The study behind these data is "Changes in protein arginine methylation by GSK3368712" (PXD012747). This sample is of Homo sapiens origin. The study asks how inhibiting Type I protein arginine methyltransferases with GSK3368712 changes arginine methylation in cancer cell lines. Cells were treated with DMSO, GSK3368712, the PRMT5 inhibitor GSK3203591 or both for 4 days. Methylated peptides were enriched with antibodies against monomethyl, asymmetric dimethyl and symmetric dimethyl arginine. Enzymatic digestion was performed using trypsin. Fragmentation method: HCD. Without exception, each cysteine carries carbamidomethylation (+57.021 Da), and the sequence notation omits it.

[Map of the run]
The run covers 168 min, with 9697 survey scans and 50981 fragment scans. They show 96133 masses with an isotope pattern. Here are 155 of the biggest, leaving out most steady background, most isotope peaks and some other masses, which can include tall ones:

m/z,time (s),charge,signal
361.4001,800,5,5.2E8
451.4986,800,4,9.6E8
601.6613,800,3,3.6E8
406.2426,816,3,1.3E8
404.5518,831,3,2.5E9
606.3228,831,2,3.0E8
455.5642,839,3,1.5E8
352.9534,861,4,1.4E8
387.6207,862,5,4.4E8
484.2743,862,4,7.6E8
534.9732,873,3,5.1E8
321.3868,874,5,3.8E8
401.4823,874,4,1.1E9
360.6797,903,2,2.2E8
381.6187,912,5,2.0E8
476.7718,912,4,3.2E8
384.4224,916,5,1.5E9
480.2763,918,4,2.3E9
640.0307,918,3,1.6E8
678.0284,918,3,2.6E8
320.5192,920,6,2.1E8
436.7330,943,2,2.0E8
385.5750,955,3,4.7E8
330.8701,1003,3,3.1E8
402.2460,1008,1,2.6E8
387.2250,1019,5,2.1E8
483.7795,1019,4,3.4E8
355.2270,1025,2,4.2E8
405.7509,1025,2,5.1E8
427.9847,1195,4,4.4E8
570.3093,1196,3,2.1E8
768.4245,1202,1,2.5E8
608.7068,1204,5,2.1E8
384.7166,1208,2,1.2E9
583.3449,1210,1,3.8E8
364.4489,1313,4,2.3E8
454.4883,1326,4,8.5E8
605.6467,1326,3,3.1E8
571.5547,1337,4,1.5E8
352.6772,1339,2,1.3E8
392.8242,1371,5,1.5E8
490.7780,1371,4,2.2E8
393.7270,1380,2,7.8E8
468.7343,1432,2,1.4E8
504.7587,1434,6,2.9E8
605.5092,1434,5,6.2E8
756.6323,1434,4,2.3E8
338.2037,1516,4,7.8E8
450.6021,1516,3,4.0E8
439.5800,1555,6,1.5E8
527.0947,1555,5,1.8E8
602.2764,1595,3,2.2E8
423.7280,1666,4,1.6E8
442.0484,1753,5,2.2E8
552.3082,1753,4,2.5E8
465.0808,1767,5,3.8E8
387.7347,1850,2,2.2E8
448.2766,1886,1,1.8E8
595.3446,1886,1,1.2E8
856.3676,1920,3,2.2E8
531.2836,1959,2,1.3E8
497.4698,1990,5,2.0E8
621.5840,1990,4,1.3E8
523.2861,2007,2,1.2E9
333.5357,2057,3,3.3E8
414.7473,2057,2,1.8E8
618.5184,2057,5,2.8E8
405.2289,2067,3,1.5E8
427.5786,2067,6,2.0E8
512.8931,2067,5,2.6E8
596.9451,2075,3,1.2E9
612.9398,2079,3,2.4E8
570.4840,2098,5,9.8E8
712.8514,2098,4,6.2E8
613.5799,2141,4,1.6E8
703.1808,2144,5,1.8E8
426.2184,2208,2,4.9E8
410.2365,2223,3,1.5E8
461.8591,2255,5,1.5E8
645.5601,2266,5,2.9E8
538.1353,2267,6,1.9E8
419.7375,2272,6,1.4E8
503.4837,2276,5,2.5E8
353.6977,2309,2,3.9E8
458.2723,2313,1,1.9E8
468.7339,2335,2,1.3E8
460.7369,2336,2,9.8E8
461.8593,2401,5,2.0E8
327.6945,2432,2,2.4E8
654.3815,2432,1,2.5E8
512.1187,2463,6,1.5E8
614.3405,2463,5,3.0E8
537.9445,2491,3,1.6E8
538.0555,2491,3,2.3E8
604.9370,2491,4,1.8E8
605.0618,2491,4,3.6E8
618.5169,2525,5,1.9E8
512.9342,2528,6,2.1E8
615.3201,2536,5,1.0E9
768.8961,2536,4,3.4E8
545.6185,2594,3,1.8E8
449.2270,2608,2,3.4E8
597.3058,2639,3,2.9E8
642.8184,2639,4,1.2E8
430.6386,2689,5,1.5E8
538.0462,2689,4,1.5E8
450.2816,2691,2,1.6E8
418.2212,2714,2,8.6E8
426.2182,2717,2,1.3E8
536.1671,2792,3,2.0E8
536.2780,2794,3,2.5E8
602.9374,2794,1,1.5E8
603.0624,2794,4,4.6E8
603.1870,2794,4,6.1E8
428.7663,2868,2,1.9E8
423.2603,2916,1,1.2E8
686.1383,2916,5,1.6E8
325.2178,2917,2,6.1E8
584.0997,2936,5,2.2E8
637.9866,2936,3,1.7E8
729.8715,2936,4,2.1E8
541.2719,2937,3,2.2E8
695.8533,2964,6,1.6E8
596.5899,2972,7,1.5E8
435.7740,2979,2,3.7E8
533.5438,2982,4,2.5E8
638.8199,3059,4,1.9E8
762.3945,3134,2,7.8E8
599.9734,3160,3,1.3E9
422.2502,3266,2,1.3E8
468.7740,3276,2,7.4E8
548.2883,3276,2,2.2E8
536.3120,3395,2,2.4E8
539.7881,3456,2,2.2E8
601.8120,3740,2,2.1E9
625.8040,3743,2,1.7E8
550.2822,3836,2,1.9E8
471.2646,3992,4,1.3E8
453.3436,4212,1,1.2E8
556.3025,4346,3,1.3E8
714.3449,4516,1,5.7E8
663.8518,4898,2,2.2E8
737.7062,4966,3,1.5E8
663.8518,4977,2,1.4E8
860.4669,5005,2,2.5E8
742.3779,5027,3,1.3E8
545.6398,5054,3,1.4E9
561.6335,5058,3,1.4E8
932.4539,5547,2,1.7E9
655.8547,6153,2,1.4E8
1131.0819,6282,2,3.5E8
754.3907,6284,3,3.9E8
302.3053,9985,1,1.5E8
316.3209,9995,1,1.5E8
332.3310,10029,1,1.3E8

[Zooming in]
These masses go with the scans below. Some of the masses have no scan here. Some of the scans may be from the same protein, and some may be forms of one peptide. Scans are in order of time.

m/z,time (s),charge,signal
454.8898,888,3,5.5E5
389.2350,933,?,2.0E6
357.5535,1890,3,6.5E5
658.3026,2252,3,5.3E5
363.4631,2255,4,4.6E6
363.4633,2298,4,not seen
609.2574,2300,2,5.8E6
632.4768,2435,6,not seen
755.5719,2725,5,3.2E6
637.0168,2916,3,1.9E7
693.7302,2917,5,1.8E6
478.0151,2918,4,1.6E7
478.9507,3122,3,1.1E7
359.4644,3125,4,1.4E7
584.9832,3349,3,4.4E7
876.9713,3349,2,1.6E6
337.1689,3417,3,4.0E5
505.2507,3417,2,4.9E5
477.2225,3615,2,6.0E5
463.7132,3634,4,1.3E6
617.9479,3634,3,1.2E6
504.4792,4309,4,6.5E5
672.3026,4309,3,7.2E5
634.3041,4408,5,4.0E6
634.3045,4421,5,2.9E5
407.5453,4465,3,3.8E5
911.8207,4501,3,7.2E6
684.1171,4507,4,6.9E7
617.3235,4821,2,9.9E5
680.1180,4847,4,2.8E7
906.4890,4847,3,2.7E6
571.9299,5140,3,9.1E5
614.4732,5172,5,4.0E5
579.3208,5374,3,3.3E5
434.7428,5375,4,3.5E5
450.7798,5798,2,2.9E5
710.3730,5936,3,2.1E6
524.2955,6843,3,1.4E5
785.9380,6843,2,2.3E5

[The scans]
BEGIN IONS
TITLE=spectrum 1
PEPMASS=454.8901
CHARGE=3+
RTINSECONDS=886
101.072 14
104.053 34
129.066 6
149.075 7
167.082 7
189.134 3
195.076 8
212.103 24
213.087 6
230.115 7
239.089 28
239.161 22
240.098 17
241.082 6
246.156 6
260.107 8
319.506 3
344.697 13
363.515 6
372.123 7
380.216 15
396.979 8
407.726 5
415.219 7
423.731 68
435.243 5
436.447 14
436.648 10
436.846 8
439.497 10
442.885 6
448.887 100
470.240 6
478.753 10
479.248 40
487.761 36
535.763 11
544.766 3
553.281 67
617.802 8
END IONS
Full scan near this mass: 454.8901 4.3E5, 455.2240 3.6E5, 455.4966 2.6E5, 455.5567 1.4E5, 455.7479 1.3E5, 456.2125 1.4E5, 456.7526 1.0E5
Top hit: QEMQSAGSQR(me2)GR (75%); else QEMQSAGSQRGR(me2) (5%); else anything else (20%)
From: Heterogeneous nuclear ribonucleoprotein A3 (HNRNPA3, P51991)
Fragment annotation, assuming the first: 448.887 precursor-H2O^3+ | 423.731 y8^2+ | 553.281 y10^2+ | 479.248 y9-NH3^2+ | 487.761 y9^2+ | 104.053 imm(M) | 240.098 b2-H2O | 380.216 y7^2+ | 101.072 a1 | 344.697 y6^2+ | 478.753 y9-H2O^2+ | 260.107 internal-MQ | 617.802 y11^2+ | 415.219 y8-NH3^2+ | 230.115 a2 | 372.123 b3-NH3 | 129.066 internal-AG | 241.082 b2-NH3 | 544.766 y10-NH3^2+

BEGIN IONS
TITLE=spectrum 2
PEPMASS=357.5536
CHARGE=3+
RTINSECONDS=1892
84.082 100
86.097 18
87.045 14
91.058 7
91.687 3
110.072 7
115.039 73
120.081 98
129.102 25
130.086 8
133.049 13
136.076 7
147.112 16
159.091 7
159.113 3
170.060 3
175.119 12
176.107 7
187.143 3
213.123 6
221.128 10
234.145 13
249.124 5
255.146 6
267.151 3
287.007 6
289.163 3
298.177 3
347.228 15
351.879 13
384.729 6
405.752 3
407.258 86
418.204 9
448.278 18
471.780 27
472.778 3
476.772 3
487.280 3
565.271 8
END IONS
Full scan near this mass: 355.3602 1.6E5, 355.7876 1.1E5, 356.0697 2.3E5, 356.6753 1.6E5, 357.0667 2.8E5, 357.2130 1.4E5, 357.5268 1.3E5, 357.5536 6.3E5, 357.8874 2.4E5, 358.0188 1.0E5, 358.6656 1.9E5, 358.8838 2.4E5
Top hit: KELRHFLK (75%); else anything else (25%)
From: Methionine synthase reductase (MTRR, Q9UBK8), if the peptide is right
Fragment annotation: 84.082 imm(K-NH3) | 120.081 imm(F) | 407.258 y3 | 471.780 y7^2+ | 129.102 y1-H2O | 86.097 imm(L/I) | 147.112 y1 | 351.879 precursor-NH3^3+ | 234.145 y5^3+ | 130.086 y1-NH3 | 110.072 imm(H)

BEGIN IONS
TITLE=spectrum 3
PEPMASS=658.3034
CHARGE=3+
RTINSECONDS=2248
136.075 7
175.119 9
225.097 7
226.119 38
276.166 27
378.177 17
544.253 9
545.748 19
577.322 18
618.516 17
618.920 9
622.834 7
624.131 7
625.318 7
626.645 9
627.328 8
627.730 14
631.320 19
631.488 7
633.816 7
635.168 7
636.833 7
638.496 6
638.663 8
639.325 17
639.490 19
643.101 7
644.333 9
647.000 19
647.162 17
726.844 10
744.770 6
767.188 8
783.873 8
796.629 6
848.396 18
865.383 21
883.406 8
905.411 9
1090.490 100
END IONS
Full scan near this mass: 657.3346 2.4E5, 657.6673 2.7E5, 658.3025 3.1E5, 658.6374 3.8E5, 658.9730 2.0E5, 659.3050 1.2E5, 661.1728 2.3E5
Top hit: HSTAFNPQPQSQMQDTR (90%)
From: Runt-related transcription factor 1 (RUNX1, Q01196)
Fragment annotation: 1090.490 y9 | 276.166 y2 | 865.383 y7 | 545.748 y9^2+ | 378.177 b7^2+ | 544.253 b5 | 175.119 y1 | 883.406 b8 | 225.097 b2

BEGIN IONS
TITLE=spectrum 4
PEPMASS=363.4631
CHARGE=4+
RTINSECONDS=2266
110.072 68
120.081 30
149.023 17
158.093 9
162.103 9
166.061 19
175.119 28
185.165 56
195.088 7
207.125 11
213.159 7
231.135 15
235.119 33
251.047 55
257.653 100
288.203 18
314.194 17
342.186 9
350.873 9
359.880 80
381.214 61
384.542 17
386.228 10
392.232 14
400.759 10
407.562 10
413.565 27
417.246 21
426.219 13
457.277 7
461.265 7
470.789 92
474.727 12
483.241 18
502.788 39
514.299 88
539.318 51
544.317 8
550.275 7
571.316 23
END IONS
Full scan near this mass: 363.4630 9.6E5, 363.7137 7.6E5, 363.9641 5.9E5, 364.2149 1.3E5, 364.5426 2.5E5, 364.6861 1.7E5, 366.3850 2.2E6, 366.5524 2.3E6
Top hit: VLPHGM(ox)GR(me2)GLLTR (35%); else anything else (65%)
From: FAD-dependent oxidoreductase domain-containing protein 1 (FOXRED1, Q96CU9), if the peptide is right
Fragment annotation: 470.789 y9-CH4SO^2+ | 110.072 imm(H) | 381.214 y10^3+ | 185.165 a2 | 539.318 y10-CH4SO^2+ | 502.788 y9^2+ | 175.119 y1 | 413.565 y11^3+ | 571.316 y10^2+ | 400.759 y7^2+ | 158.093 y1-NH3 | 213.159 b2

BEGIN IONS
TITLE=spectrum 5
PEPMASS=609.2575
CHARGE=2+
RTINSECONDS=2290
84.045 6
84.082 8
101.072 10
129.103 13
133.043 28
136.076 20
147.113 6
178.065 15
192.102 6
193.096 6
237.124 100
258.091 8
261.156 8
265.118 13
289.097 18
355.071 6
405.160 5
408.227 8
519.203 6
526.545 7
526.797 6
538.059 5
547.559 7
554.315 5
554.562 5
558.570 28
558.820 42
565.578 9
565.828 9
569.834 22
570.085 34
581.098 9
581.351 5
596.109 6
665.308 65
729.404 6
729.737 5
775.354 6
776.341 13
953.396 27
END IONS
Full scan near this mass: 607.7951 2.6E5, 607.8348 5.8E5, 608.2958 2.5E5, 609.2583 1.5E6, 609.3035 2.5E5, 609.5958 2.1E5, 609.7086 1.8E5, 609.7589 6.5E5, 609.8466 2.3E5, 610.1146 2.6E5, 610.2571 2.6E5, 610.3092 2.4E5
Top hit: TYCQPCFNK (99%)
From: Leupaxin (LPXN, O60711)
Fragment annotation: 237.124 a2 | 665.308 y5 | 133.043 imm(C(cam)) | 953.396 y7 | 136.076 imm(Y) | 289.097 internal-CQ | 265.118 b2 | 129.103 y1-H2O | 776.341 y6-NH3 | 101.072 imm(Q) | 408.227 y3 | 261.156 y2 | 258.091 internal-PC | 84.082 imm(K-NH3) | 84.045 imm(Q-NH3) | 147.113 y1 | 519.203 internal-PCFN | 405.160 internal-PCF

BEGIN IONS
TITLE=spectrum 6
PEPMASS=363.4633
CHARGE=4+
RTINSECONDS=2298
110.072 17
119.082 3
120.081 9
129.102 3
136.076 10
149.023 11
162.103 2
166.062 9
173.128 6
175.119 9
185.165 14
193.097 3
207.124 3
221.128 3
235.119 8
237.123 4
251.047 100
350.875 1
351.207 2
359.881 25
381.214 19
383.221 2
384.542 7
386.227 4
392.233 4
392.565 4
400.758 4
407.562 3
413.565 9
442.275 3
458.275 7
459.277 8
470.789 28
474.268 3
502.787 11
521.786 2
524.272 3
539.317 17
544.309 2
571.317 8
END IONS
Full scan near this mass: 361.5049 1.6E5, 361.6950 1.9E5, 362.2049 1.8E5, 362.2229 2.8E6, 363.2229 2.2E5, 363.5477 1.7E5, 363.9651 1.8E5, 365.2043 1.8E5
Top hit: VLPHGM(ox)GR(me2)GLLTR (80%); else anything else (20%)
From: FAD-dependent oxidoreductase domain-containing protein 1 (FOXRED1, Q96CU9), if the peptide is right
Fragment annotation: 470.789 y9-CH4SO^2+ | 381.214 y10^3+ | 539.317 y10-CH4SO^2+ | 110.072 imm(H) | 185.165 a2 | 502.787 y9^2+ | 413.565 y11^3+ | 175.119 y1 | 571.317 y10^2+ | 392.565 b11^3+ | 400.758 y7^2+

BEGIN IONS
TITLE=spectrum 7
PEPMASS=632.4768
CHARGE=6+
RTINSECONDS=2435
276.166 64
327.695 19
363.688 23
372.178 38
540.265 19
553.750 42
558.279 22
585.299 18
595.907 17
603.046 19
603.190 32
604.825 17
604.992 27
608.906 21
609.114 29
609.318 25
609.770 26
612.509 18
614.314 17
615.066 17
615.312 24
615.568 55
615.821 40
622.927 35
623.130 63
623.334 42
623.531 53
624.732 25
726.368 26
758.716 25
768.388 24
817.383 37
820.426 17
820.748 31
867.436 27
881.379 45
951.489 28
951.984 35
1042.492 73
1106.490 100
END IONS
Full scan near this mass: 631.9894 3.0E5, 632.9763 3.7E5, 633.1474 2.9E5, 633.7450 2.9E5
Top hit: VSPHHPAPTPNPR(me2)ASLNHSTAFNPQPQSQM(ox)QDTR (30%); else anything else (70%)
From: Runt-related transcription factor 1 (RUNX1, Q01196), if the peptide is right
Fragment annotation: 1106.490 y9 | 1042.492 y9-CH4SO | 276.166 y2 | 881.379 y7 | 553.750 y9^2+ | 372.178 internal-PHH | 817.383 y7-CH4SO | 726.368 b7 | 363.688 b7^2+ | 558.279 b5 | 540.265 b5-H2O

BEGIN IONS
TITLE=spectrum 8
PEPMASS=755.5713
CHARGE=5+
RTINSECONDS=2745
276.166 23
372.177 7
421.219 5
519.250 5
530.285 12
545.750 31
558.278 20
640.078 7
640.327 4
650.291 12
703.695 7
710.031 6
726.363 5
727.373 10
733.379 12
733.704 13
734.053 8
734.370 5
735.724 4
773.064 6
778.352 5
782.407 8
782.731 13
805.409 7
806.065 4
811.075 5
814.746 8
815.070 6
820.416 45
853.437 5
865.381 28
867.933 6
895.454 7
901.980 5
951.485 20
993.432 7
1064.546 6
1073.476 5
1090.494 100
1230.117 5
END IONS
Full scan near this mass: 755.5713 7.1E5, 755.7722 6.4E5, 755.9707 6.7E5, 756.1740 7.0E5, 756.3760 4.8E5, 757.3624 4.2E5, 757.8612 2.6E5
Top hit: VSPHHPAPTPNPR(me2)ASLNHSTAFNPQPQSQMQDTR (30%); else anything else (70%)
From: Runt-related transcription factor 1 (RUNX1, Q01196), if the peptide is right
Fragment annotation: 1090.494 y9 | 820.416 b23^3+ | 545.750 y9^2+ | 865.381 y7 | 276.166 y2 | 558.278 b5 | 530.285 a5 | 650.291 y5 | 733.379 b21^3+ | 782.407 b22^3+ | 993.432 y8 | 895.454 b25^3+ | 805.409 b8-H2O | 372.177 internal-PHH | 726.363 b7 | 778.352 y6 | 1073.476 y9-NH3 | 1230.117 b23^2+ | 519.250 y4 | 421.219 b4

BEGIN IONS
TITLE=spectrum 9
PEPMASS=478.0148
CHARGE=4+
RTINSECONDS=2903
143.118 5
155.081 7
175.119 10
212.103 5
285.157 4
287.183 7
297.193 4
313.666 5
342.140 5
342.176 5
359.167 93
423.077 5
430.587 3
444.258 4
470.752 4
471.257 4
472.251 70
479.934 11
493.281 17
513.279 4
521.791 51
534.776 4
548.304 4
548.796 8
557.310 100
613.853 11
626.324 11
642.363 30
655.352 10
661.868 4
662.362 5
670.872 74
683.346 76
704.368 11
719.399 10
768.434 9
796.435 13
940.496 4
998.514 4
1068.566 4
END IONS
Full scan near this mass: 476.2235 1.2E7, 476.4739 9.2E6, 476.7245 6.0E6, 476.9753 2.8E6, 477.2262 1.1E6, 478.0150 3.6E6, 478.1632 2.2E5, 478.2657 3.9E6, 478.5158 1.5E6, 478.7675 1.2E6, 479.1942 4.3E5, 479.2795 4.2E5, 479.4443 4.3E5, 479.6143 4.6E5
Top hit: RSDLPGGLAGPR(me2)GGLNTSR (85%); else anything else (15%)
From: Isoform 2 of Myocyte-specific enhancer factor 2B (MEF2B, Q02080-2) (or a close relative)
Fragment annotation: 557.310 y11^2+ | 359.167 b3 | 683.346 b7 | 670.872 y14^2+ | 472.251 b4 | 521.791 y10^2+ | 642.363 y13^2+ | 493.281 y9^2+ | 796.435 b8 | 626.324 b6 | 479.934 y15^3+ | 613.853 y12^2+ | 704.368 y7 | 175.119 y1 | 719.399 y15^2+ | 655.352 a7 | 768.434 a8 | 548.796 y11-NH3^2+ | 155.081 internal-PG | 313.666 b6^2+ | 662.362 y14-NH3^2+ | 342.176 b7^2+ | 212.103 internal-PGG | 342.140 b3-NH3 | 285.157 b5^2+ | 661.868 y14-H2O^2+ | 513.279 y10-NH3^2+ | 548.304 y11-H2O^2+ | 444.258 a4

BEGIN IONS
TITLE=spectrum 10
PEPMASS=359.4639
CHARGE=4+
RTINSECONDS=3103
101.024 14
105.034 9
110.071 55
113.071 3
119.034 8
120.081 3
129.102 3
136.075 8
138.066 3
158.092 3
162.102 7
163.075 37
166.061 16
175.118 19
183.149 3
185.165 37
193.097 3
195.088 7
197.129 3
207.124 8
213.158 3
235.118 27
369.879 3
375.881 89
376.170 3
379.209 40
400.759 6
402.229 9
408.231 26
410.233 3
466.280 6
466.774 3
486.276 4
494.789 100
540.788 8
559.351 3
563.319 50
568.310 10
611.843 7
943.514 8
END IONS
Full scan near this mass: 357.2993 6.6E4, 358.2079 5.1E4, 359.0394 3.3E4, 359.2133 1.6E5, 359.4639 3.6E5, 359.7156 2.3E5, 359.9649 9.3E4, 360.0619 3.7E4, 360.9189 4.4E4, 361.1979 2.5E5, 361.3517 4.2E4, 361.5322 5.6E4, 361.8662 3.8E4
Top hit: VLPHGMGR(me2)GLLTR (85%); else anything else (15%)
From: FAD-dependent oxidoreductase domain-containing protein 1 (FOXRED1, Q96CU9)
Fragment annotation: 494.789 y9^2+ | 375.881 y10^3+ | 110.071 imm(H) | 563.319 y10^2+ | 185.165 a2 | 235.118 internal-PH | 408.231 y11^3+ | 175.118 y1 | 207.124 internal-PH-CO | 195.088 internal-HG | 611.843 y11^2+ | 400.759 y7^2+ | 466.280 y8^2+ | 486.276 b5-H2O | 158.092 y1-NH3 | 213.158 b2 | 559.351 y5

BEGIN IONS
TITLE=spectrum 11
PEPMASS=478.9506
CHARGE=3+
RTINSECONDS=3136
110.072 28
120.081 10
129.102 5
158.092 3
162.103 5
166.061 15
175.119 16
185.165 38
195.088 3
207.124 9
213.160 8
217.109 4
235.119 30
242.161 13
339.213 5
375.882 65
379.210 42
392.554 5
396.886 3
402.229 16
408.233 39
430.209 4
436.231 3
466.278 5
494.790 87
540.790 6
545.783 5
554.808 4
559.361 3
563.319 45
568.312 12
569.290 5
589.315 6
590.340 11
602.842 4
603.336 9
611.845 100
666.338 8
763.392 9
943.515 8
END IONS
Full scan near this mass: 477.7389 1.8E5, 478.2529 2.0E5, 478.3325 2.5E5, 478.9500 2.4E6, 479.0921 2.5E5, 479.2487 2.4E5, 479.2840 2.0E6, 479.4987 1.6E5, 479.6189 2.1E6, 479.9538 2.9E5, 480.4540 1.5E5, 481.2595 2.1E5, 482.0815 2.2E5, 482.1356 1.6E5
The same neutral mass as scan 10, at another charge. Recurring here: that scan's y1, y5, y8^2+, y9^2+, y10^2+, y10^3+, y11^2+ and y11^3+.
Top hit: VLPHGMGR(me2)GLLTR (80%); else anything else (20%)
From: FAD-dependent oxidoreductase domain-containing protein 1 (FOXRED1, Q96CU9), if the peptide is right
Fragment annotation: 611.845 y11^2+ | 494.790 y9^2+ | 375.882 y10^3+ | 563.319 y10^2+ | 408.233 y11^3+ | 185.165 a2 | 235.119 internal-PH | 110.072 imm(H) | 175.119 y1 | 242.161 internal-GR(me2) | 207.124 internal-PH-CO | 603.336 y11-NH3^2+ | 213.160 b2 | 466.278 y8^2+ | 602.842 y11-H2O^2+ | 554.808 y10-NH3^2+ | 195.088 internal-HG | 559.361 y5 | 158.092 y1-NH3

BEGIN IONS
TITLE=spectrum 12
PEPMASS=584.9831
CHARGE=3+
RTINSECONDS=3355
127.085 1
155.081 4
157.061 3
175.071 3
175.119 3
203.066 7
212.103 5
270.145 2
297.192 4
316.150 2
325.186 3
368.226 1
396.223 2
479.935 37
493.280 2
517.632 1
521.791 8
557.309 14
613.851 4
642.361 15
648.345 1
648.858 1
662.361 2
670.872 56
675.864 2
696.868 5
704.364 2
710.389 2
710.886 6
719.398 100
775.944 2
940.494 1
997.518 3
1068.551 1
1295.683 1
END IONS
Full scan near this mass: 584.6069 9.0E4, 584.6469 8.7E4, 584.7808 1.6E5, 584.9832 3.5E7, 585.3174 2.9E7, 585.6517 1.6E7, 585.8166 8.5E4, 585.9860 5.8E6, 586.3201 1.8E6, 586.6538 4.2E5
Relative to scan 9, this peptide measures about 156.10 Da lighter. Shared peaks include that scan's y9^2+, y10^2+, y11^2+, y12^2+, y13^2+, y14^2+, y15^2+ and y15^3+. Shifted by that mass: that scan's b3 to 203.066 (b2 here), b4 to 316.150 (b3 here).
Top hit: SDLPGGLAGPR(me2)GGLNTSR (85%); else anything else (15%)
From: Isoform 2 of Myocyte-specific enhancer factor 2B (MEF2B, Q02080-2) (or a close relative)
Fragment annotation: 719.398 y15^2+ | 670.872 y14^2+ | 479.935 y15^3+ | 642.361 y13^2+ | 557.309 y11^2+ | 521.791 y10^2+ | 203.066 b2 | 710.886 y15-NH3^2+ | 212.103 internal-PGG | 613.851 y12^2+ | 155.081 internal-PG | 175.071 a2 | 175.119 y1 | 325.186 internal-LPGG | 704.364 y7 | 316.150 b3 | 775.944 y16^2+ | 710.389 y15-H2O^2+ | 662.361 y14-NH3^2+ | 396.223 internal-PGGLA | 493.280 y9^2+ | 127.085 internal-PG-CO | 517.632 y16^3+

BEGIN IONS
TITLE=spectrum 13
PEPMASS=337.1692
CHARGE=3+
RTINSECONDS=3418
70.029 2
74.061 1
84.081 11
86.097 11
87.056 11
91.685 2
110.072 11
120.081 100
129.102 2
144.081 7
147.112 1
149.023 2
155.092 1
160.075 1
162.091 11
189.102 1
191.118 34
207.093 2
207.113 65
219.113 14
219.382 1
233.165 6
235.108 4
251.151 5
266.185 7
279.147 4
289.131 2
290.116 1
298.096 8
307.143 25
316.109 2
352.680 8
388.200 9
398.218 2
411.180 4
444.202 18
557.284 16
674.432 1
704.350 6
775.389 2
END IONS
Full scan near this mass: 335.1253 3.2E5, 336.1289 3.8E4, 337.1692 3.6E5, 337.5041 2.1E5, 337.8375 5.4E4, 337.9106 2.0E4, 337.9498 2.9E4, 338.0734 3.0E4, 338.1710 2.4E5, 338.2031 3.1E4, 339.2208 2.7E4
Top hit: SFAFLHCK (99%)
From: Transcription elongation factor SPT5 (SUPT5H, O00267)
Fragment annotation: 120.081 imm(F) | 207.113 a2 | 191.118 internal-FA-CO | 307.143 y2 | 444.202 y3 | 557.284 y4 | 219.113 internal-FA | 86.097 imm(L/I) | 84.081 imm(K-NH3) | 110.072 imm(H) | 388.200 y6^2+ | 352.680 y5^2+ | 298.096 internal-HC | 704.350 y5 | 251.151 internal-LH | 411.180 internal-LHC | 235.108 b2 | 279.147 y4^2+ | 398.218 internal-FLH | 775.389 y6 | 129.102 y1-H2O | 289.131 y2-H2O | 290.116 y2-NH3 | 147.112 y1 | 74.061 y1^2+

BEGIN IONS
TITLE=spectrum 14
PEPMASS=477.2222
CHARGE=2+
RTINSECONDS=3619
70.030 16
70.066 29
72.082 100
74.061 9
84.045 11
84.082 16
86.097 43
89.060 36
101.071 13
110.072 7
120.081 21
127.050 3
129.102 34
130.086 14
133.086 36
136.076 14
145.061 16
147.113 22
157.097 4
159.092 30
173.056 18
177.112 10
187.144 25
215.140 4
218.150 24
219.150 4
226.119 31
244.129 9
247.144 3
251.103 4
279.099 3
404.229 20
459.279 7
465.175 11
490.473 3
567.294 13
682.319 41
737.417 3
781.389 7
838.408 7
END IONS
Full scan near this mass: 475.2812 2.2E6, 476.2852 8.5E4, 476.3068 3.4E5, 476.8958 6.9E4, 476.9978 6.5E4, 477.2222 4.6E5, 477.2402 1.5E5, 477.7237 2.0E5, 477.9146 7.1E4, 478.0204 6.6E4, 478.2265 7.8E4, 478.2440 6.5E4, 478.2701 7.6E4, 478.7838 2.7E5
Top hit: DGVDYWAK (99%)
From: Bcl-2-associated transcription factor 1 (BCLAF1, Q9NYF8)
Fragment annotation: 72.082 imm(V) | 682.319 y5 | 129.102 y1-H2O | 159.092 imm(W) | 218.150 y2 | 147.113 y1 | 404.229 y3 | 173.056 b2 | 145.061 a2 | 84.082 imm(K-NH3) | 136.076 imm(Y) | 130.086 y1-NH3 | 567.294 y4 | 465.175 internal-DYW | 244.129 a3 | 838.408 y7 | 781.389 y6 | 251.103 internal-DY-CO | 157.097 internal-GV | 219.150 y2 13C | 279.099 internal-DY

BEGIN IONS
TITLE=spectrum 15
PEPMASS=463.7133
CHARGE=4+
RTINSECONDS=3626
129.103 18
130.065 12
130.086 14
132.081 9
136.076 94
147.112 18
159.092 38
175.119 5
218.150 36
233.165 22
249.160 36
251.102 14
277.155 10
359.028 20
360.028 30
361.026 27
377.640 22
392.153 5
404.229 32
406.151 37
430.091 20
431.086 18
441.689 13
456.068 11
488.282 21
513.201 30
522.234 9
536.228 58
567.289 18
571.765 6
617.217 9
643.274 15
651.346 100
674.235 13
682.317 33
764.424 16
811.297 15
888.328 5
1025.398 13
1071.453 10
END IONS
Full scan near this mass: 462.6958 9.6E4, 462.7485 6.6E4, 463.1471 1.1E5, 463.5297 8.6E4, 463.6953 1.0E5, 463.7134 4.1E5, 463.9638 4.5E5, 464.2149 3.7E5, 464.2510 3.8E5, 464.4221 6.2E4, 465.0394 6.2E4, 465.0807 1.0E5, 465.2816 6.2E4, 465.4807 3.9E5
Against scan 14, this peptide measures about 898.39 Da heavier. The peaks in common include scan 14's y1, y2, y3, y4 and y5. Shifted by that mass: scan 14's b2 to 1071.453 (b9 here).
Top hit: FLHDDRDDGVDYWAK (90%)
From: Bcl-2-associated transcription factor 1 (BCLAF1, Q9NYF8)
Fragment annotation: 136.076 imm(Y) | 536.228 b9^2+ | 159.092 imm(W) | 218.150 y2 | 682.317 y5 | 404.229 y3 | 233.165 a2 | 129.103 y1-H2O | 147.112 y1 | 567.289 y4 | 643.274 b11^2+ | 130.086 y1-NH3 | 441.689 b7-NH3^2+ | 1071.453 b9

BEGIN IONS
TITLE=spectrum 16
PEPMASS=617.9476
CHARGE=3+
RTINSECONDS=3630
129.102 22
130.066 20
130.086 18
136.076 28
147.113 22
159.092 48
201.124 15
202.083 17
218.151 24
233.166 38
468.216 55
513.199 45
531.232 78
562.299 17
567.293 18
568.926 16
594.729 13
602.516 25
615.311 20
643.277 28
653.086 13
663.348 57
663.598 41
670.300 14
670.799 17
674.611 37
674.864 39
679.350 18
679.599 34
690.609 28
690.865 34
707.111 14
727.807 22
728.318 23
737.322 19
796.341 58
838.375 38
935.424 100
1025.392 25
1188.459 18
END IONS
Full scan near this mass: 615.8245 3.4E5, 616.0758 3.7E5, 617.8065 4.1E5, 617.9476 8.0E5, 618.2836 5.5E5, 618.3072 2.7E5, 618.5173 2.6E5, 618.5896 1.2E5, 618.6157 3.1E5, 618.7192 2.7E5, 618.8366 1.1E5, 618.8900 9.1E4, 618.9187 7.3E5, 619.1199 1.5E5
Same neutral mass as scan 15, at another charge and at about the same time. Recurring here: scan 15's b11^2+, y1, y2 and y4.
Top hit: FLHDDRDDGVDYWAK (90%)
From: Bcl-2-associated transcription factor 1 (BCLAF1, Q9NYF8)
Fragment annotation: 935.424 y8-H2O | 531.232 y13^3+ | 796.341 y13^2+ | 468.216 y8-H2O^2+ | 159.092 imm(W) | 233.166 a2 | 136.076 imm(Y) | 643.277 b11^2+ | 218.151 y2 | 129.102 y1-H2O | 727.807 y12^2+ | 147.113 y1 | 567.293 y4 | 130.086 y1-NH3 | 670.799 y11^2+ 13C | 568.926 y14^3+ | 201.124 y2-NH3 | 670.300 y11^2+

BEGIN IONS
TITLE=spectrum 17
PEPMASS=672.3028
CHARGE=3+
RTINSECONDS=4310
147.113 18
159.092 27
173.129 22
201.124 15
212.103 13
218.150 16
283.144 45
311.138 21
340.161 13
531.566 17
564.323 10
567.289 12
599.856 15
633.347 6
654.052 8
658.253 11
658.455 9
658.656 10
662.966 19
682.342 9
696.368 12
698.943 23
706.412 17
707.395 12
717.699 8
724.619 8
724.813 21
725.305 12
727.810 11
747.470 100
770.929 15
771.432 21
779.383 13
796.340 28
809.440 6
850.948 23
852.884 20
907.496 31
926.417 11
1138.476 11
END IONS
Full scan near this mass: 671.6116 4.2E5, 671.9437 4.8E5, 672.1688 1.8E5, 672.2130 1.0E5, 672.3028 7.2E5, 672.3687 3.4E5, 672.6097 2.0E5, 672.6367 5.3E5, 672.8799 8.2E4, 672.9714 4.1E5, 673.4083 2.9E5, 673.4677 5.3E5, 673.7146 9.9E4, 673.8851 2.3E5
Compared with scan 15, this peptide measures about 163.06 Da heavier. The peaks in common include that scan's y1, y2 and y4. Moved by the same mass, divided by the ion's charge: that scan's b11^2+ to 724.813 (b12^2+ here).
Top hit: YFLHDDRDDGVDYWAK (90%)
From: Bcl-2-associated transcription factor 1 (BCLAF1, Q9NYF8)
Fragment annotation: 283.144 a2 | 796.340 y13^2+ | 159.092 imm(W) | 724.813 b12^2+ | 311.138 b2 | 852.884 y14^2+ | 147.113 y1 | 218.150 y2 | 201.124 y2-NH3 | 567.289 y4 | 926.417 y15^2+ | 727.810 y12^2+

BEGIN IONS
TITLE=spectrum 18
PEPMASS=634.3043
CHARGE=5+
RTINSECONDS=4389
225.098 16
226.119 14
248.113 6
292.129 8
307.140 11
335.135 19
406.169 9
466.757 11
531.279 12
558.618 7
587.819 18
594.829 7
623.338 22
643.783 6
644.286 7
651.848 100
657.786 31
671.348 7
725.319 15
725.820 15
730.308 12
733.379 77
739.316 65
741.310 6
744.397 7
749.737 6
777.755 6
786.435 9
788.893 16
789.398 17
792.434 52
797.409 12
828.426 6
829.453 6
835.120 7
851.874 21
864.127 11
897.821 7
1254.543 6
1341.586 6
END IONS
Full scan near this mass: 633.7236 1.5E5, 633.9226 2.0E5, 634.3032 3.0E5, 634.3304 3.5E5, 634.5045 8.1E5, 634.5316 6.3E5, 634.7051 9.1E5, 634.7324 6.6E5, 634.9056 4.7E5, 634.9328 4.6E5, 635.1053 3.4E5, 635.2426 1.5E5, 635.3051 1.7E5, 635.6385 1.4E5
Top hit: HSAYSYCGR(me2)GFYPQYGALETR(me2)GGFNPR (30%); else anything else (70%)
From: KN motif and ankyrin repeat domain-containing protein 2 (KANK2, Q63ZY3), if the peptide is right
Fragment annotation: 651.848 y12^2+ | 733.379 y13^2+ | 739.316 b12^2+ | 657.786 b11^2+ | 623.338 y11^2+ | 851.874 b14^2+ | 587.819 y10^2+ | 789.398 y14-NH3^2+ 13C | 788.893 y14-NH3^2+ | 225.098 b2 | 226.119 internal-PQ | 797.409 y14^2+ | 531.279 y9^2+ | 730.308 b12-H2O^2+ | 466.757 y8^2+ | 292.129 internal-QY

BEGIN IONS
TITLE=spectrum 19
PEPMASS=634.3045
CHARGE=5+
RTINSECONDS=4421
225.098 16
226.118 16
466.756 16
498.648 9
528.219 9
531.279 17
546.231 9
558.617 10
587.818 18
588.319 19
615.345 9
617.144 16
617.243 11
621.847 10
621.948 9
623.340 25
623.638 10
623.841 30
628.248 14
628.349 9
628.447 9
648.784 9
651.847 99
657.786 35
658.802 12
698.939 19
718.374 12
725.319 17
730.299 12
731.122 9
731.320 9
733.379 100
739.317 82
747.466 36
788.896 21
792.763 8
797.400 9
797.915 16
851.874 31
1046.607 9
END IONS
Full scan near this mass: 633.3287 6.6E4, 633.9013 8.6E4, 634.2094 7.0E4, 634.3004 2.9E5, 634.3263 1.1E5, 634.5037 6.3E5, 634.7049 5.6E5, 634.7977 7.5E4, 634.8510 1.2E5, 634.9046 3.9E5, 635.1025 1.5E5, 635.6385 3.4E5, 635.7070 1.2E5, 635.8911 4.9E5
Top hit: HSAYSYCGR(me2)GFYPQYGALETR(me2)GGFNPR (35%); else anything else (65%)
From: KN motif and ankyrin repeat domain-containing protein 2 (KANK2, Q63ZY3), if the peptide is right
Fragment annotation: 733.379 y13^2+ | 651.847 y12^2+ | 739.317 b12^2+ | 657.786 b11^2+ | 851.874 b14^2+ | 623.841 y11^2+ 13C | 623.340 y11^2+ | 788.896 y14-NH3^2+ | 588.319 y10^2+ 13C | 587.818 y10^2+ | 531.279 y9^2+ | 466.756 y8^2+ | 226.118 internal-PQ | 225.098 b2 | 648.784 b11-H2O^2+ | 546.231 b5 | 528.219 b5-H2O | 797.400 y14^2+

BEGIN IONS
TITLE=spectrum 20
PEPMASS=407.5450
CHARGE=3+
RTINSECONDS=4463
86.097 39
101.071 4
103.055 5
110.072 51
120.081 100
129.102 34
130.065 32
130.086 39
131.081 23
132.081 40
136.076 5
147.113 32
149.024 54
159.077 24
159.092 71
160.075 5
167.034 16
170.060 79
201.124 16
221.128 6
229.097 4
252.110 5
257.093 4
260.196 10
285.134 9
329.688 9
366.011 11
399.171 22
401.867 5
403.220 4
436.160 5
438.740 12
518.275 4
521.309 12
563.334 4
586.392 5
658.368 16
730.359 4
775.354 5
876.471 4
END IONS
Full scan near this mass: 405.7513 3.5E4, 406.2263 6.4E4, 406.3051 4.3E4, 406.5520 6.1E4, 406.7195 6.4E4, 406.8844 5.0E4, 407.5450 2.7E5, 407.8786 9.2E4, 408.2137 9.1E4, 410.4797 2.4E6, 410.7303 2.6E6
Top hit: WSAAFHNFIK (99%)
From: Mitogen-activated protein kinase kinase kinase kinase 1 (MAP4K1, Q92918)
Fragment annotation: 120.081 imm(F) | 159.092 imm(W) | 110.072 imm(H) | 130.086 y1-NH3 | 86.097 imm(L/I) | 129.102 y1-H2O | 147.113 y1 | 159.077 internal-SA | 131.081 internal-SA-CO | 399.171 b7-NH3^2+ | 658.368 y5 | 521.309 y4 | 438.740 y7^2+ | 260.196 y2 | 329.688 y5^2+ | 285.134 internal-FH | 401.867 precursor-NH3^3+ | 252.110 internal-HN | 403.220 y6^2+ | 876.471 y7

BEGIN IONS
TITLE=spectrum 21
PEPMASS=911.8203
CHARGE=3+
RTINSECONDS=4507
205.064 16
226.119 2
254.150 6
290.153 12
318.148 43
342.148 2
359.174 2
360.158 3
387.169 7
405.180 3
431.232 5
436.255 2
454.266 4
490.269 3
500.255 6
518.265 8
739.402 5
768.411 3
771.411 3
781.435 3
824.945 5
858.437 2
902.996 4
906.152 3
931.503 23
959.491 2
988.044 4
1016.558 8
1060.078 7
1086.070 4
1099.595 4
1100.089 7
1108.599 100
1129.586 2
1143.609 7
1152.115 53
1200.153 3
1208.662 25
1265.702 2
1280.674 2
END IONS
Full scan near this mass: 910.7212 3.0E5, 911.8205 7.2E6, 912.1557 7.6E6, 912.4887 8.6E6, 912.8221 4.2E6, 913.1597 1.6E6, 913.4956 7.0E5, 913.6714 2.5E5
Top hit: M(ox)GLLSPSGIGGVSPR(me2)HALTSPSLGGQGR (85%); else anything else (15%)
From: Protein Smaug homolog 2 (SAMD4B, Q5PRF9)
Fragment annotation: 1108.599 y23^2+ | 1152.115 y24^2+ | 318.148 b3 | 1208.662 y25^2+ | 931.503 y19^2+ | 205.064 b2 | 290.153 a3 | 1016.558 y21^2+ | 518.265 b5 | 1143.609 y12 | 1060.078 y22^2+ | 1100.089 y23-NH3^2+ | 254.150 b3-CH4SO | 500.255 b5-H2O | 824.945 y16^2+ | 431.232 b4 | 454.266 b5-CH4SO | 902.996 y18^2+ | 1099.595 y23-H2O^2+ | 988.044 y20^2+ | 771.411 y8 | 490.269 a5 | 906.152 precursor-NH3^3+ | 781.435 y15^2+ | 1200.153 y25-NH3^2+ | 959.491 y10 | 1280.674 y13 | 858.437 y9

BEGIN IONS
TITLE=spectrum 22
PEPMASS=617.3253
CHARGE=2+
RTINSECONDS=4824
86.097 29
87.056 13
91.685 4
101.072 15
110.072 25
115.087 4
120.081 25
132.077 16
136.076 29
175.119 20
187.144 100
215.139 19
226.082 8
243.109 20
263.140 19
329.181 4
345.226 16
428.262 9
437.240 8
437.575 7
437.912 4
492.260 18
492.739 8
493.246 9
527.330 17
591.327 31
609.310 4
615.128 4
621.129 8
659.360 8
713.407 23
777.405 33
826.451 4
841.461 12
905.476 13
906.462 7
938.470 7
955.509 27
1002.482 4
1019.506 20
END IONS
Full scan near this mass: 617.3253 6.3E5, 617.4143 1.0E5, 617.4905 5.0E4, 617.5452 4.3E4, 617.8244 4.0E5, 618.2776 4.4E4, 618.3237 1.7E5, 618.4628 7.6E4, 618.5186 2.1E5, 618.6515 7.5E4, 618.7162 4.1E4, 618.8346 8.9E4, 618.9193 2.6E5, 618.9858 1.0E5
Top hit: TLNQWVM(ox)GIR (99%)
From: Amyloid beta A4 precursor protein-binding family B member 1-interacting protein (APBB1IP, Q7Z5R6)
Fragment annotation: 187.144 a2 | 777.405 y6 | 591.327 y5 | 86.097 imm(L/I) | 955.509 y8-CH4SO | 713.407 y6-CH4SO | 1019.506 y8 | 175.119 y1 | 243.109 internal-NQ | 215.139 b2 | 492.260 y4 | 527.330 y5-CH4SO | 345.226 y3 | 101.072 imm(Q) | 905.476 y7 | 87.056 imm(N) | 428.262 y4-CH4SO | 1002.482 y8-NH3 | 329.181 b3

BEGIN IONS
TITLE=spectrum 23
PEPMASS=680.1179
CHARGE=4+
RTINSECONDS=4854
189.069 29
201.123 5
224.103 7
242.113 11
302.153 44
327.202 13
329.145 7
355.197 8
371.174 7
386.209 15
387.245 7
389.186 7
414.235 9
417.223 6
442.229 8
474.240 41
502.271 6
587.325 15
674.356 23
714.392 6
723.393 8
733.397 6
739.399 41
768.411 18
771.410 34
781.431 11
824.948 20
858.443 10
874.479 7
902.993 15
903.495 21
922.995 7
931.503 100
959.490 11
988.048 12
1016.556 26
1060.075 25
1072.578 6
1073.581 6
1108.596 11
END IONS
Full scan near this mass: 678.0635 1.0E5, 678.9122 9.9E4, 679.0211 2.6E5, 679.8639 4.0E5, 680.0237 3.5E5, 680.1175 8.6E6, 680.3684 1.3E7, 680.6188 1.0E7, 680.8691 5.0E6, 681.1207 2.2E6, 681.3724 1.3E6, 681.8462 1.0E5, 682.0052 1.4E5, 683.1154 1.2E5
Relative to scan 21, the neutral mass is about 16.00 Da lighter. Recurring here: scan 21's y15^2+, y16^2+, y18^2+, y19^2+, y20^2+, y21^2+, y22^2+ and y23^2+. Shifted by that mass: scan 21's b2 to 189.069, b3 to 302.153, b5 to 502.271.
Top hit: MGLLSPSGIGGVSPR(me2)HALTSPSLGGQGR (85%); else anything else (15%)
From: Protein Smaug homolog 2 (SAMD4B, Q5PRF9)
Fragment annotation: 931.503 y19^2+ | 302.153 b3 | 739.399 y23^3+ | 474.240 y5 | 771.410 y8 | 189.069 b2 | 1016.556 y21^2+ | 1060.075 y22^2+ | 674.356 y7 | 903.495 y18^2+ 13C | 824.948 y16^2+ | 768.411 y24^3+ | 587.325 y6 | 386.209 y8^2+ | 902.993 y18^2+ | 327.202 internal-IGGV | 988.048 y20^2+ | 1108.596 y23^2+ | 242.113 internal-PSG | 959.490 y10 | 781.431 y15^2+ | 858.443 y9 | 355.197 internal-PSGI | 922.995 y19-NH3^2+ | 874.479 y17^2+ | 224.103 internal-PSG-H2O | 329.145 internal-SPSG | 417.223 y4 | 1073.581 y11 13C | 1072.578 y11 | 502.271 b5 | 201.123 internal-LS

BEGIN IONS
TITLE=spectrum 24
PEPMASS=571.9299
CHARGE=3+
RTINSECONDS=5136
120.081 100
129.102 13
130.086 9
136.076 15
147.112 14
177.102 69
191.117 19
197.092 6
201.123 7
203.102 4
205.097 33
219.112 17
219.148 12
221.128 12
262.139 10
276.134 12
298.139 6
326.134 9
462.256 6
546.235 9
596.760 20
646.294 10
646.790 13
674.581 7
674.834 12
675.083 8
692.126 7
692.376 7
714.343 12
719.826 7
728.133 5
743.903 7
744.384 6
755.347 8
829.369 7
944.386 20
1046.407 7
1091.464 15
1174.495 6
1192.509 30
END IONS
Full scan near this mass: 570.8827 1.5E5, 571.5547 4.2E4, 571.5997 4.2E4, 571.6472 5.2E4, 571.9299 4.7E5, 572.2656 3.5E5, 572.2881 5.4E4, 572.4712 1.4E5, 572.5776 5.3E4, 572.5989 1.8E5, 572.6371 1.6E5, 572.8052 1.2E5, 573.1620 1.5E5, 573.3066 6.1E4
Top hit: GFAFVTFDDHDTVDK (99%)
From: Heterogeneous nuclear ribonucleoprotein A3 (HNRNPA3, P51991)
Fragment annotation: 120.081 imm(F) | 177.102 a2 | 205.097 b2 | 1192.509 y10 | 596.760 y10^2+ | 191.117 internal-FA-CO | 219.112 internal-FA | 1091.464 y9 | 147.112 y1 | 646.790 y11^2+ 13C | 129.102 y1-H2O | 714.343 y6 | 276.134 b3 | 646.294 y11^2+ | 262.139 y2 | 130.086 y1-NH3 | 546.235 y9^2+ | 755.347 y13^2+ | 719.826 y12^2+ | 201.123 internal-VT | 829.369 y7 | 462.256 y4 | 1174.495 y10-H2O

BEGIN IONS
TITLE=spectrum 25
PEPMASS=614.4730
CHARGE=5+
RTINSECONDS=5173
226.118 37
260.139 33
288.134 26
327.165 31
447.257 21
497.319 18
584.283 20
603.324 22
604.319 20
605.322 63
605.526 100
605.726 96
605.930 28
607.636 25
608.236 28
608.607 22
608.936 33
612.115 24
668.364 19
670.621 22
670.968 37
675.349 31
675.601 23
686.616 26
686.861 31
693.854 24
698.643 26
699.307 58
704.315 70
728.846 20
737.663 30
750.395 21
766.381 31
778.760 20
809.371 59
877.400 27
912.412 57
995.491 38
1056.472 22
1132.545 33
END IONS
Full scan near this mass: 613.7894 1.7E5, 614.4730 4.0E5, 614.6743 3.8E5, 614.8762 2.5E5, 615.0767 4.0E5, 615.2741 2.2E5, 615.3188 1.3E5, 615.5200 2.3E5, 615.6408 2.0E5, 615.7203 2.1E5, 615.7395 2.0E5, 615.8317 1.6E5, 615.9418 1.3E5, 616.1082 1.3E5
Top hit: PQTWADCVTWACHHWHTQYSNNIR (90%)
From: Ubiquitin-like modifier-activating enzyme 1 (UBA1, P22314)
Fragment annotation: 704.315 y16^3+ | 699.307 b6 | 912.412 y14^2+ | 995.491 y8 | 226.118 b2 | 1132.545 y9 | 327.165 b3 | 766.381 y6 | 603.324 y5 | 608.607 y14^3+ | 584.283 b5

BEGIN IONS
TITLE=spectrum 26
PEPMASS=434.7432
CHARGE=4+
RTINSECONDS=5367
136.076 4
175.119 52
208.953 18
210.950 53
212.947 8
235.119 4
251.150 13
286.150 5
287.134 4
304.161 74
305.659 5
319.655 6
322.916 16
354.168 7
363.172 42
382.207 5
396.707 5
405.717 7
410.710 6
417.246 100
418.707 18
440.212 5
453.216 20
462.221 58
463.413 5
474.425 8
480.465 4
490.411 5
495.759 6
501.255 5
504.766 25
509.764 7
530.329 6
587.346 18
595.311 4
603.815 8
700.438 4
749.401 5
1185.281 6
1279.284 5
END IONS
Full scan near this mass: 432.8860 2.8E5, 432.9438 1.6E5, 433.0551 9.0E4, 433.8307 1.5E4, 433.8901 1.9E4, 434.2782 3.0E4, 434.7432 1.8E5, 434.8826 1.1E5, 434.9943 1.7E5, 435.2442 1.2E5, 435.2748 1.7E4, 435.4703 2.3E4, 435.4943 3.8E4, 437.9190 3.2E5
Top hit: TPHLYSHSILGLLER (99%)
From: Mitogen-activated protein kinase kinase kinase kinase 1 (MAP4K1, Q92918)
Fragment annotation: 417.246 y3 | 304.161 y2 | 462.221 b8^2+ | 175.119 y1 | 453.216 b8-H2O^2+ | 587.346 y5 | 418.707 b7^2+ | 251.150 internal-HL | 603.815 b11^2+ | 509.764 b9-H2O^2+ | 530.329 y4 | 286.150 y2-H2O | 235.119 internal-PH | 700.438 y6 | 136.076 imm(Y) | 287.134 y2-NH3

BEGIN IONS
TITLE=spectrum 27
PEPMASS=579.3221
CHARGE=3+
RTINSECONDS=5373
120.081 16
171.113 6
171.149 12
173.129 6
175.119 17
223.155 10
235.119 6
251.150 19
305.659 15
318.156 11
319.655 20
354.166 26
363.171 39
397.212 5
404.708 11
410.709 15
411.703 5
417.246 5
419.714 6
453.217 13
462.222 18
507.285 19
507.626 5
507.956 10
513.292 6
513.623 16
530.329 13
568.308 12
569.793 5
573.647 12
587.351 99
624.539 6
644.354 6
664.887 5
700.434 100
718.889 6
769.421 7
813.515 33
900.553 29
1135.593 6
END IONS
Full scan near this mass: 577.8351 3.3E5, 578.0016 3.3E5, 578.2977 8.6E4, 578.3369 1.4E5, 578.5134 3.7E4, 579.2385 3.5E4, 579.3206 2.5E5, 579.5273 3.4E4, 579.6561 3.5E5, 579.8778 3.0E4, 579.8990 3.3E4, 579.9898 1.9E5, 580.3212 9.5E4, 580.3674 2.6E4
The same neutral mass as scan 26, at another charge and at about the same time. Shared peaks include scan 26's b8^2+, y1, y3, y4, y5 and y6.
Top hit: TPHLYSHSILGLLER (99%)
From: Mitogen-activated protein kinase kinase kinase kinase 1 (MAP4K1, Q92918)
Fragment annotation: 700.434 y6 | 587.351 y5 | 813.515 y7 | 900.553 y8 | 251.150 internal-HL | 462.222 b8^2+ | 175.119 y1 | 453.217 b8-H2O^2+ | 530.329 y4 | 573.647 precursor-NH3^3+ | 318.156 b3-H2O | 223.155 internal-HL-CO | 769.421 y13^2+ | 171.113 a2 | 235.119 internal-PH | 644.354 y11^2+ | 417.246 y3

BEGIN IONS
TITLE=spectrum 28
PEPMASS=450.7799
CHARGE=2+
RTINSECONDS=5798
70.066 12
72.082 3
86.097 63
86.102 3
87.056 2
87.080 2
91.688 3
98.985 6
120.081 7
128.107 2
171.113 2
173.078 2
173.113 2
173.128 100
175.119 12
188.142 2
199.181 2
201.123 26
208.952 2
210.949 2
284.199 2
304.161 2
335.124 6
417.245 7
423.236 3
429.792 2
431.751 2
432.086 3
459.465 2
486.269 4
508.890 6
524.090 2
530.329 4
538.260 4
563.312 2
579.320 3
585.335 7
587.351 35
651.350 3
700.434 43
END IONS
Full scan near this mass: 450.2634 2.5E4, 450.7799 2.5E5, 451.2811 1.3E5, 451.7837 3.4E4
Compared with scan 26, the neutral mass is about 835.40 Da lighter. The peaks in common include scan 26's y1, y2, y3, y4, y5 and y6.
Top hit: SILGLLER (99%)
From: Mitogen-activated protein kinase kinase kinase kinase 1 (MAP4K1, Q92918)
Fragment annotation: 173.128 a2 | 86.097 imm(L/I) | 700.434 y6 | 587.351 y5 | 201.123 b2 | 175.119 y1 | 417.245 y3 | 530.329 y4 | 304.161 y2 | 171.113 internal-LG | 284.199 internal-ILG

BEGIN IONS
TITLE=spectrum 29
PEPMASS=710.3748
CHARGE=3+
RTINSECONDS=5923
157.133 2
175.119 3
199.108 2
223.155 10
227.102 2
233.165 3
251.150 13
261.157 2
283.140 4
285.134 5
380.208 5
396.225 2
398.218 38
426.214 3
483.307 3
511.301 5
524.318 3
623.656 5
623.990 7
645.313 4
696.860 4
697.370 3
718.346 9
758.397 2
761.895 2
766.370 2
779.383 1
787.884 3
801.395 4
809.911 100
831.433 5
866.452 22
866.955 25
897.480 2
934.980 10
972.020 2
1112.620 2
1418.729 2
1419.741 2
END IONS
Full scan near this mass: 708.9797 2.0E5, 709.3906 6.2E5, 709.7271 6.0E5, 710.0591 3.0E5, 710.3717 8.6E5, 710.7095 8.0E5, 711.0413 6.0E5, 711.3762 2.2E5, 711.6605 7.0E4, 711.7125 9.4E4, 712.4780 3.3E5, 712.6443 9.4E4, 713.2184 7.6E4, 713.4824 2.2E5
Top hit: LFHLPEYTWR(me2)LPCGGVR (35%); else anything else (65%)
From: TNFAIP3-interacting protein 1 (TNIP1, Q15025), if the peptide is right
Fragment annotation: 809.911 y13^2+ | 398.218 b3 | 866.955 y14^2+ 13C | 866.452 y14^2+ | 251.150 internal-HL | 223.155 internal-HL-CO | 934.980 y15^2+ | 623.990 y15^3+ 13C | 623.656 y15^3+ | 380.208 b3-H2O | 511.301 b4 | 285.134 internal-FH | 801.395 y13-NH3^2+ | 645.313 y6 | 696.860 y11^2+ | 233.165 a2 | 483.307 a4 | 175.119 y1 | 261.157 b2 | 199.108 internal-PE-CO | 758.397 y7 | 227.102 internal-PE

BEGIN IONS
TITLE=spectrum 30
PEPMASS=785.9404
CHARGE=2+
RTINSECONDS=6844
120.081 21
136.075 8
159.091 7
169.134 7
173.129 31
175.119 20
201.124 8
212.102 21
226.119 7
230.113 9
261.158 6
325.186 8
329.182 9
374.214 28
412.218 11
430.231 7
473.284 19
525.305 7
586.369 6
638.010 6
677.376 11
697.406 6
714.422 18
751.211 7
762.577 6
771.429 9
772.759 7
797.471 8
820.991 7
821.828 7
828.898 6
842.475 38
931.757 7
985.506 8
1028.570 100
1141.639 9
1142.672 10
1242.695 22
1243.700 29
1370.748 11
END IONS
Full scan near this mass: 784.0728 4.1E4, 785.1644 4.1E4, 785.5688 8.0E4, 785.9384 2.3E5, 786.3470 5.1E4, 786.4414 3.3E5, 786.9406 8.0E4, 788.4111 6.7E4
Top hit: TVQTLWQQLVAQR (99%)
From: WD repeat- and FYVE domain-containing protein 4 (WDFY4, Q6ZS81)
Fragment annotation: 1028.570 y8 | 842.475 y7 | 173.129 a2 | 1243.700 y10 13C | 374.214 y3 | 1242.695 y10 | 212.102 internal-QT-H2O | 175.119 y1 | 473.284 y4 | 714.422 y6 | 677.376 y11-NH3^2+ | 412.218 b4-H2O | 1370.748 y11 | 1141.639 y9 | 329.182 b3 | 230.113 internal-QT | 201.124 b2 | 985.506 b8 | 159.091 imm(W) | 430.231 b4 | 525.305 b5-H2O | 697.406 y6-NH3 | 586.369 y5

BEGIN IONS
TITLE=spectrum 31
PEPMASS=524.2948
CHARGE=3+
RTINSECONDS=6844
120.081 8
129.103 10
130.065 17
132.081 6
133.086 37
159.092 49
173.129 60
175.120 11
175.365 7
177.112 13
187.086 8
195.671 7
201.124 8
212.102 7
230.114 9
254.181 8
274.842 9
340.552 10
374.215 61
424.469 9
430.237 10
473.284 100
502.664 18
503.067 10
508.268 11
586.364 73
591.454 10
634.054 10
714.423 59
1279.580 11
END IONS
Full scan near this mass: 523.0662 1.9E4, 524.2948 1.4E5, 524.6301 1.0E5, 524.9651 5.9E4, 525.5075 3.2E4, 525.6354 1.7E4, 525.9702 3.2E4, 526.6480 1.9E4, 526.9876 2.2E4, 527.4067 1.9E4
Same neutral mass as scan 30, in a different charge state and at about the same time. Shared peaks include scan 30's b2, b4, y1, y3, y4, y5 and y6.
Top hit: TVQTLWQQLVAQR (99%)
From: WD repeat- and FYVE domain-containing protein 4 (WDFY4, Q6ZS81)
Fragment annotation: 473.284 y4 | 586.364 y5 | 374.215 y3 | 173.129 a2 | 714.423 y6 | 159.092 imm(W) | 175.120 y1 | 430.237 b4 | 230.114 internal-QT | 201.124 b2 | 212.102 internal-QT-H2O

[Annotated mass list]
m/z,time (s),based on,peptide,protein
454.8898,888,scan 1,QEMQSAGSQR(me2)GR (site uncertain),HNRNPA3
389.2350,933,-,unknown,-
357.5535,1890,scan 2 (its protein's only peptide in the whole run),KELRHFLK (uncertain),"MTRR, if the peptide is right (rests on one peptide)"
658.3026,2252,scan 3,HSTAFNPQPQSQMQDTR,RUNX1
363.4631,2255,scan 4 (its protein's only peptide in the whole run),VLPHGM(ox)GR(me2)GLLTR (only a guess),"FOXRED1, if the peptide is right (rests on one peptide)"
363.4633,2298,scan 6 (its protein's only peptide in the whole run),VLPHGM(ox)GR(me2)GLLTR (uncertain),"FOXRED1, if the peptide is right (rests on one peptide)"
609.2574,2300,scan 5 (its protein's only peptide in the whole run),TYCQPCFNK,LPXN (rests on one peptide)
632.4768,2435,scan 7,VSPHHPAPTPNPR(me2)ASLNHSTAFNPQPQSQM(ox)QDTR (only a guess),"RUNX1, if the peptide is right"
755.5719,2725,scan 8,VSPHHPAPTPNPR(me2)ASLNHSTAFNPQPQSQMQDTR (only a guess),"RUNX1, if the peptide is right"
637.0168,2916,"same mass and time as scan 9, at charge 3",RSDLPGGLAGPR(me2)GGLNTSR,MEF2B (or a close relative)
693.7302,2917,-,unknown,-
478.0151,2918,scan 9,RSDLPGGLAGPR(me2)GGLNTSR,MEF2B (or a close relative)
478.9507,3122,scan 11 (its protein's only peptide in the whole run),VLPHGMGR(me2)GLLTR (uncertain),"FOXRED1, if the peptide is right (rests on one peptide)"
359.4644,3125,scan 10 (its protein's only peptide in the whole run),VLPHGMGR(me2)GLLTR,FOXRED1 (rests on one peptide)
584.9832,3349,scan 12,SDLPGGLAGPR(me2)GGLNTSR,MEF2B (or a close relative)
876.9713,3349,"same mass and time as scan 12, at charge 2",SDLPGGLAGPR(me2)GGLNTSR,MEF2B (or a close relative)
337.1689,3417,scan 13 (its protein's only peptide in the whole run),SFAFLHCK,SUPT5H (rests on one peptide)
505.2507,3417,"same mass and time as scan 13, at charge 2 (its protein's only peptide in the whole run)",SFAFLHCK,SUPT5H (rests on one peptide)
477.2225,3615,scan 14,DGVDYWAK,BCLAF1
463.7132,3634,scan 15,FLHDDRDDGVDYWAK,BCLAF1
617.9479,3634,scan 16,FLHDDRDDGVDYWAK,BCLAF1
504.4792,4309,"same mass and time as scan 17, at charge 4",YFLHDDRDDGVDYWAK,BCLAF1
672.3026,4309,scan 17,YFLHDDRDDGVDYWAK,BCLAF1
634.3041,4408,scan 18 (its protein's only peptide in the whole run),HSAYSYCGR(me2)GFYPQYGALETR(me2)GGFNPR (only a guess),"KANK2, if the peptide is right (rests on one peptide)"
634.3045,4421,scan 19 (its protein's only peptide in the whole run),HSAYSYCGR(me2)GFYPQYGALETR(me2)GGFNPR (only a guess),"KANK2, if the peptide is right (rests on one peptide)"
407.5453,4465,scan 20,WSAAFHNFIK,MAP4K1
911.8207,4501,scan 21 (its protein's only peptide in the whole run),M(ox)GLLSPSGIGGVSPR(me2)HALTSPSLGGQGR,SAMD4B (rests on one peptide)
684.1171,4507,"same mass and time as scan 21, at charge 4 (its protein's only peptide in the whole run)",M(ox)GLLSPSGIGGVSPR(me2)HALTSPSLGGQGR,SAMD4B (rests on one peptide)
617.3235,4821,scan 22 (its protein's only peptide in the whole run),TLNQWVM(ox)GIR,APBB1IP (rests on one peptide)
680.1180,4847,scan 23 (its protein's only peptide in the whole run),MGLLSPSGIGGVSPR(me2)HALTSPSLGGQGR,SAMD4B (rests on one peptide)
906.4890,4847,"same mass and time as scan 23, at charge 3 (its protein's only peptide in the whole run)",MGLLSPSGIGGVSPR(me2)HALTSPSLGGQGR,SAMD4B (rests on one peptide)
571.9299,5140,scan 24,GFAFVTFDDHDTVDK,HNRNPA3
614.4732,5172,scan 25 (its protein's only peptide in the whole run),PQTWADCVTWACHHWHTQYSNNIR,UBA1 (rests on one peptide)
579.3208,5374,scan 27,TPHLYSHSILGLLER,MAP4K1
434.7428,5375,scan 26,TPHLYSHSILGLLER,MAP4K1
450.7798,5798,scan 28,SILGLLER,MAP4K1
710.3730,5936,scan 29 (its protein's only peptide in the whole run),LFHLPEYTWR(me2)LPCGGVR (only a guess),"TNIP1, if the peptide is right (rests on one peptide)"
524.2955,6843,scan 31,TVQTLWQQLVAQR,WDFY4
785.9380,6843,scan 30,TVQTLWQQLVAQR,WDFY4

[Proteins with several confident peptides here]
- Scans 1 and 24: 2 peptides of Heterogeneous nuclear ribonucleoprotein A3 (HNRNPA3, P51991). These scans cover residues 168-182 and 205-216 of its 378 residues.
- Scans 9 and 12: 2 peptides of Isoform 2 of Myocyte-specific enhancer factor 2B (MEF2B, Q02080-2). These scans cover residues 208-226 of its 368 residues. Each could also come from a close relative.
- Scans 14, 15, 16 and 17: 3 peptides of Bcl-2-associated transcription factor 1 (BCLAF1, Q9NYF8). These scans cover residues 846-861 of its 920 residues.
- Scans 20, 26, 27 and 28: 3 peptides of Mitogen-activated protein kinase kinase kinase kinase 1 (MAP4K1, Q92918). These scans cover residues 243-252 and 559-573 of its 833 residues.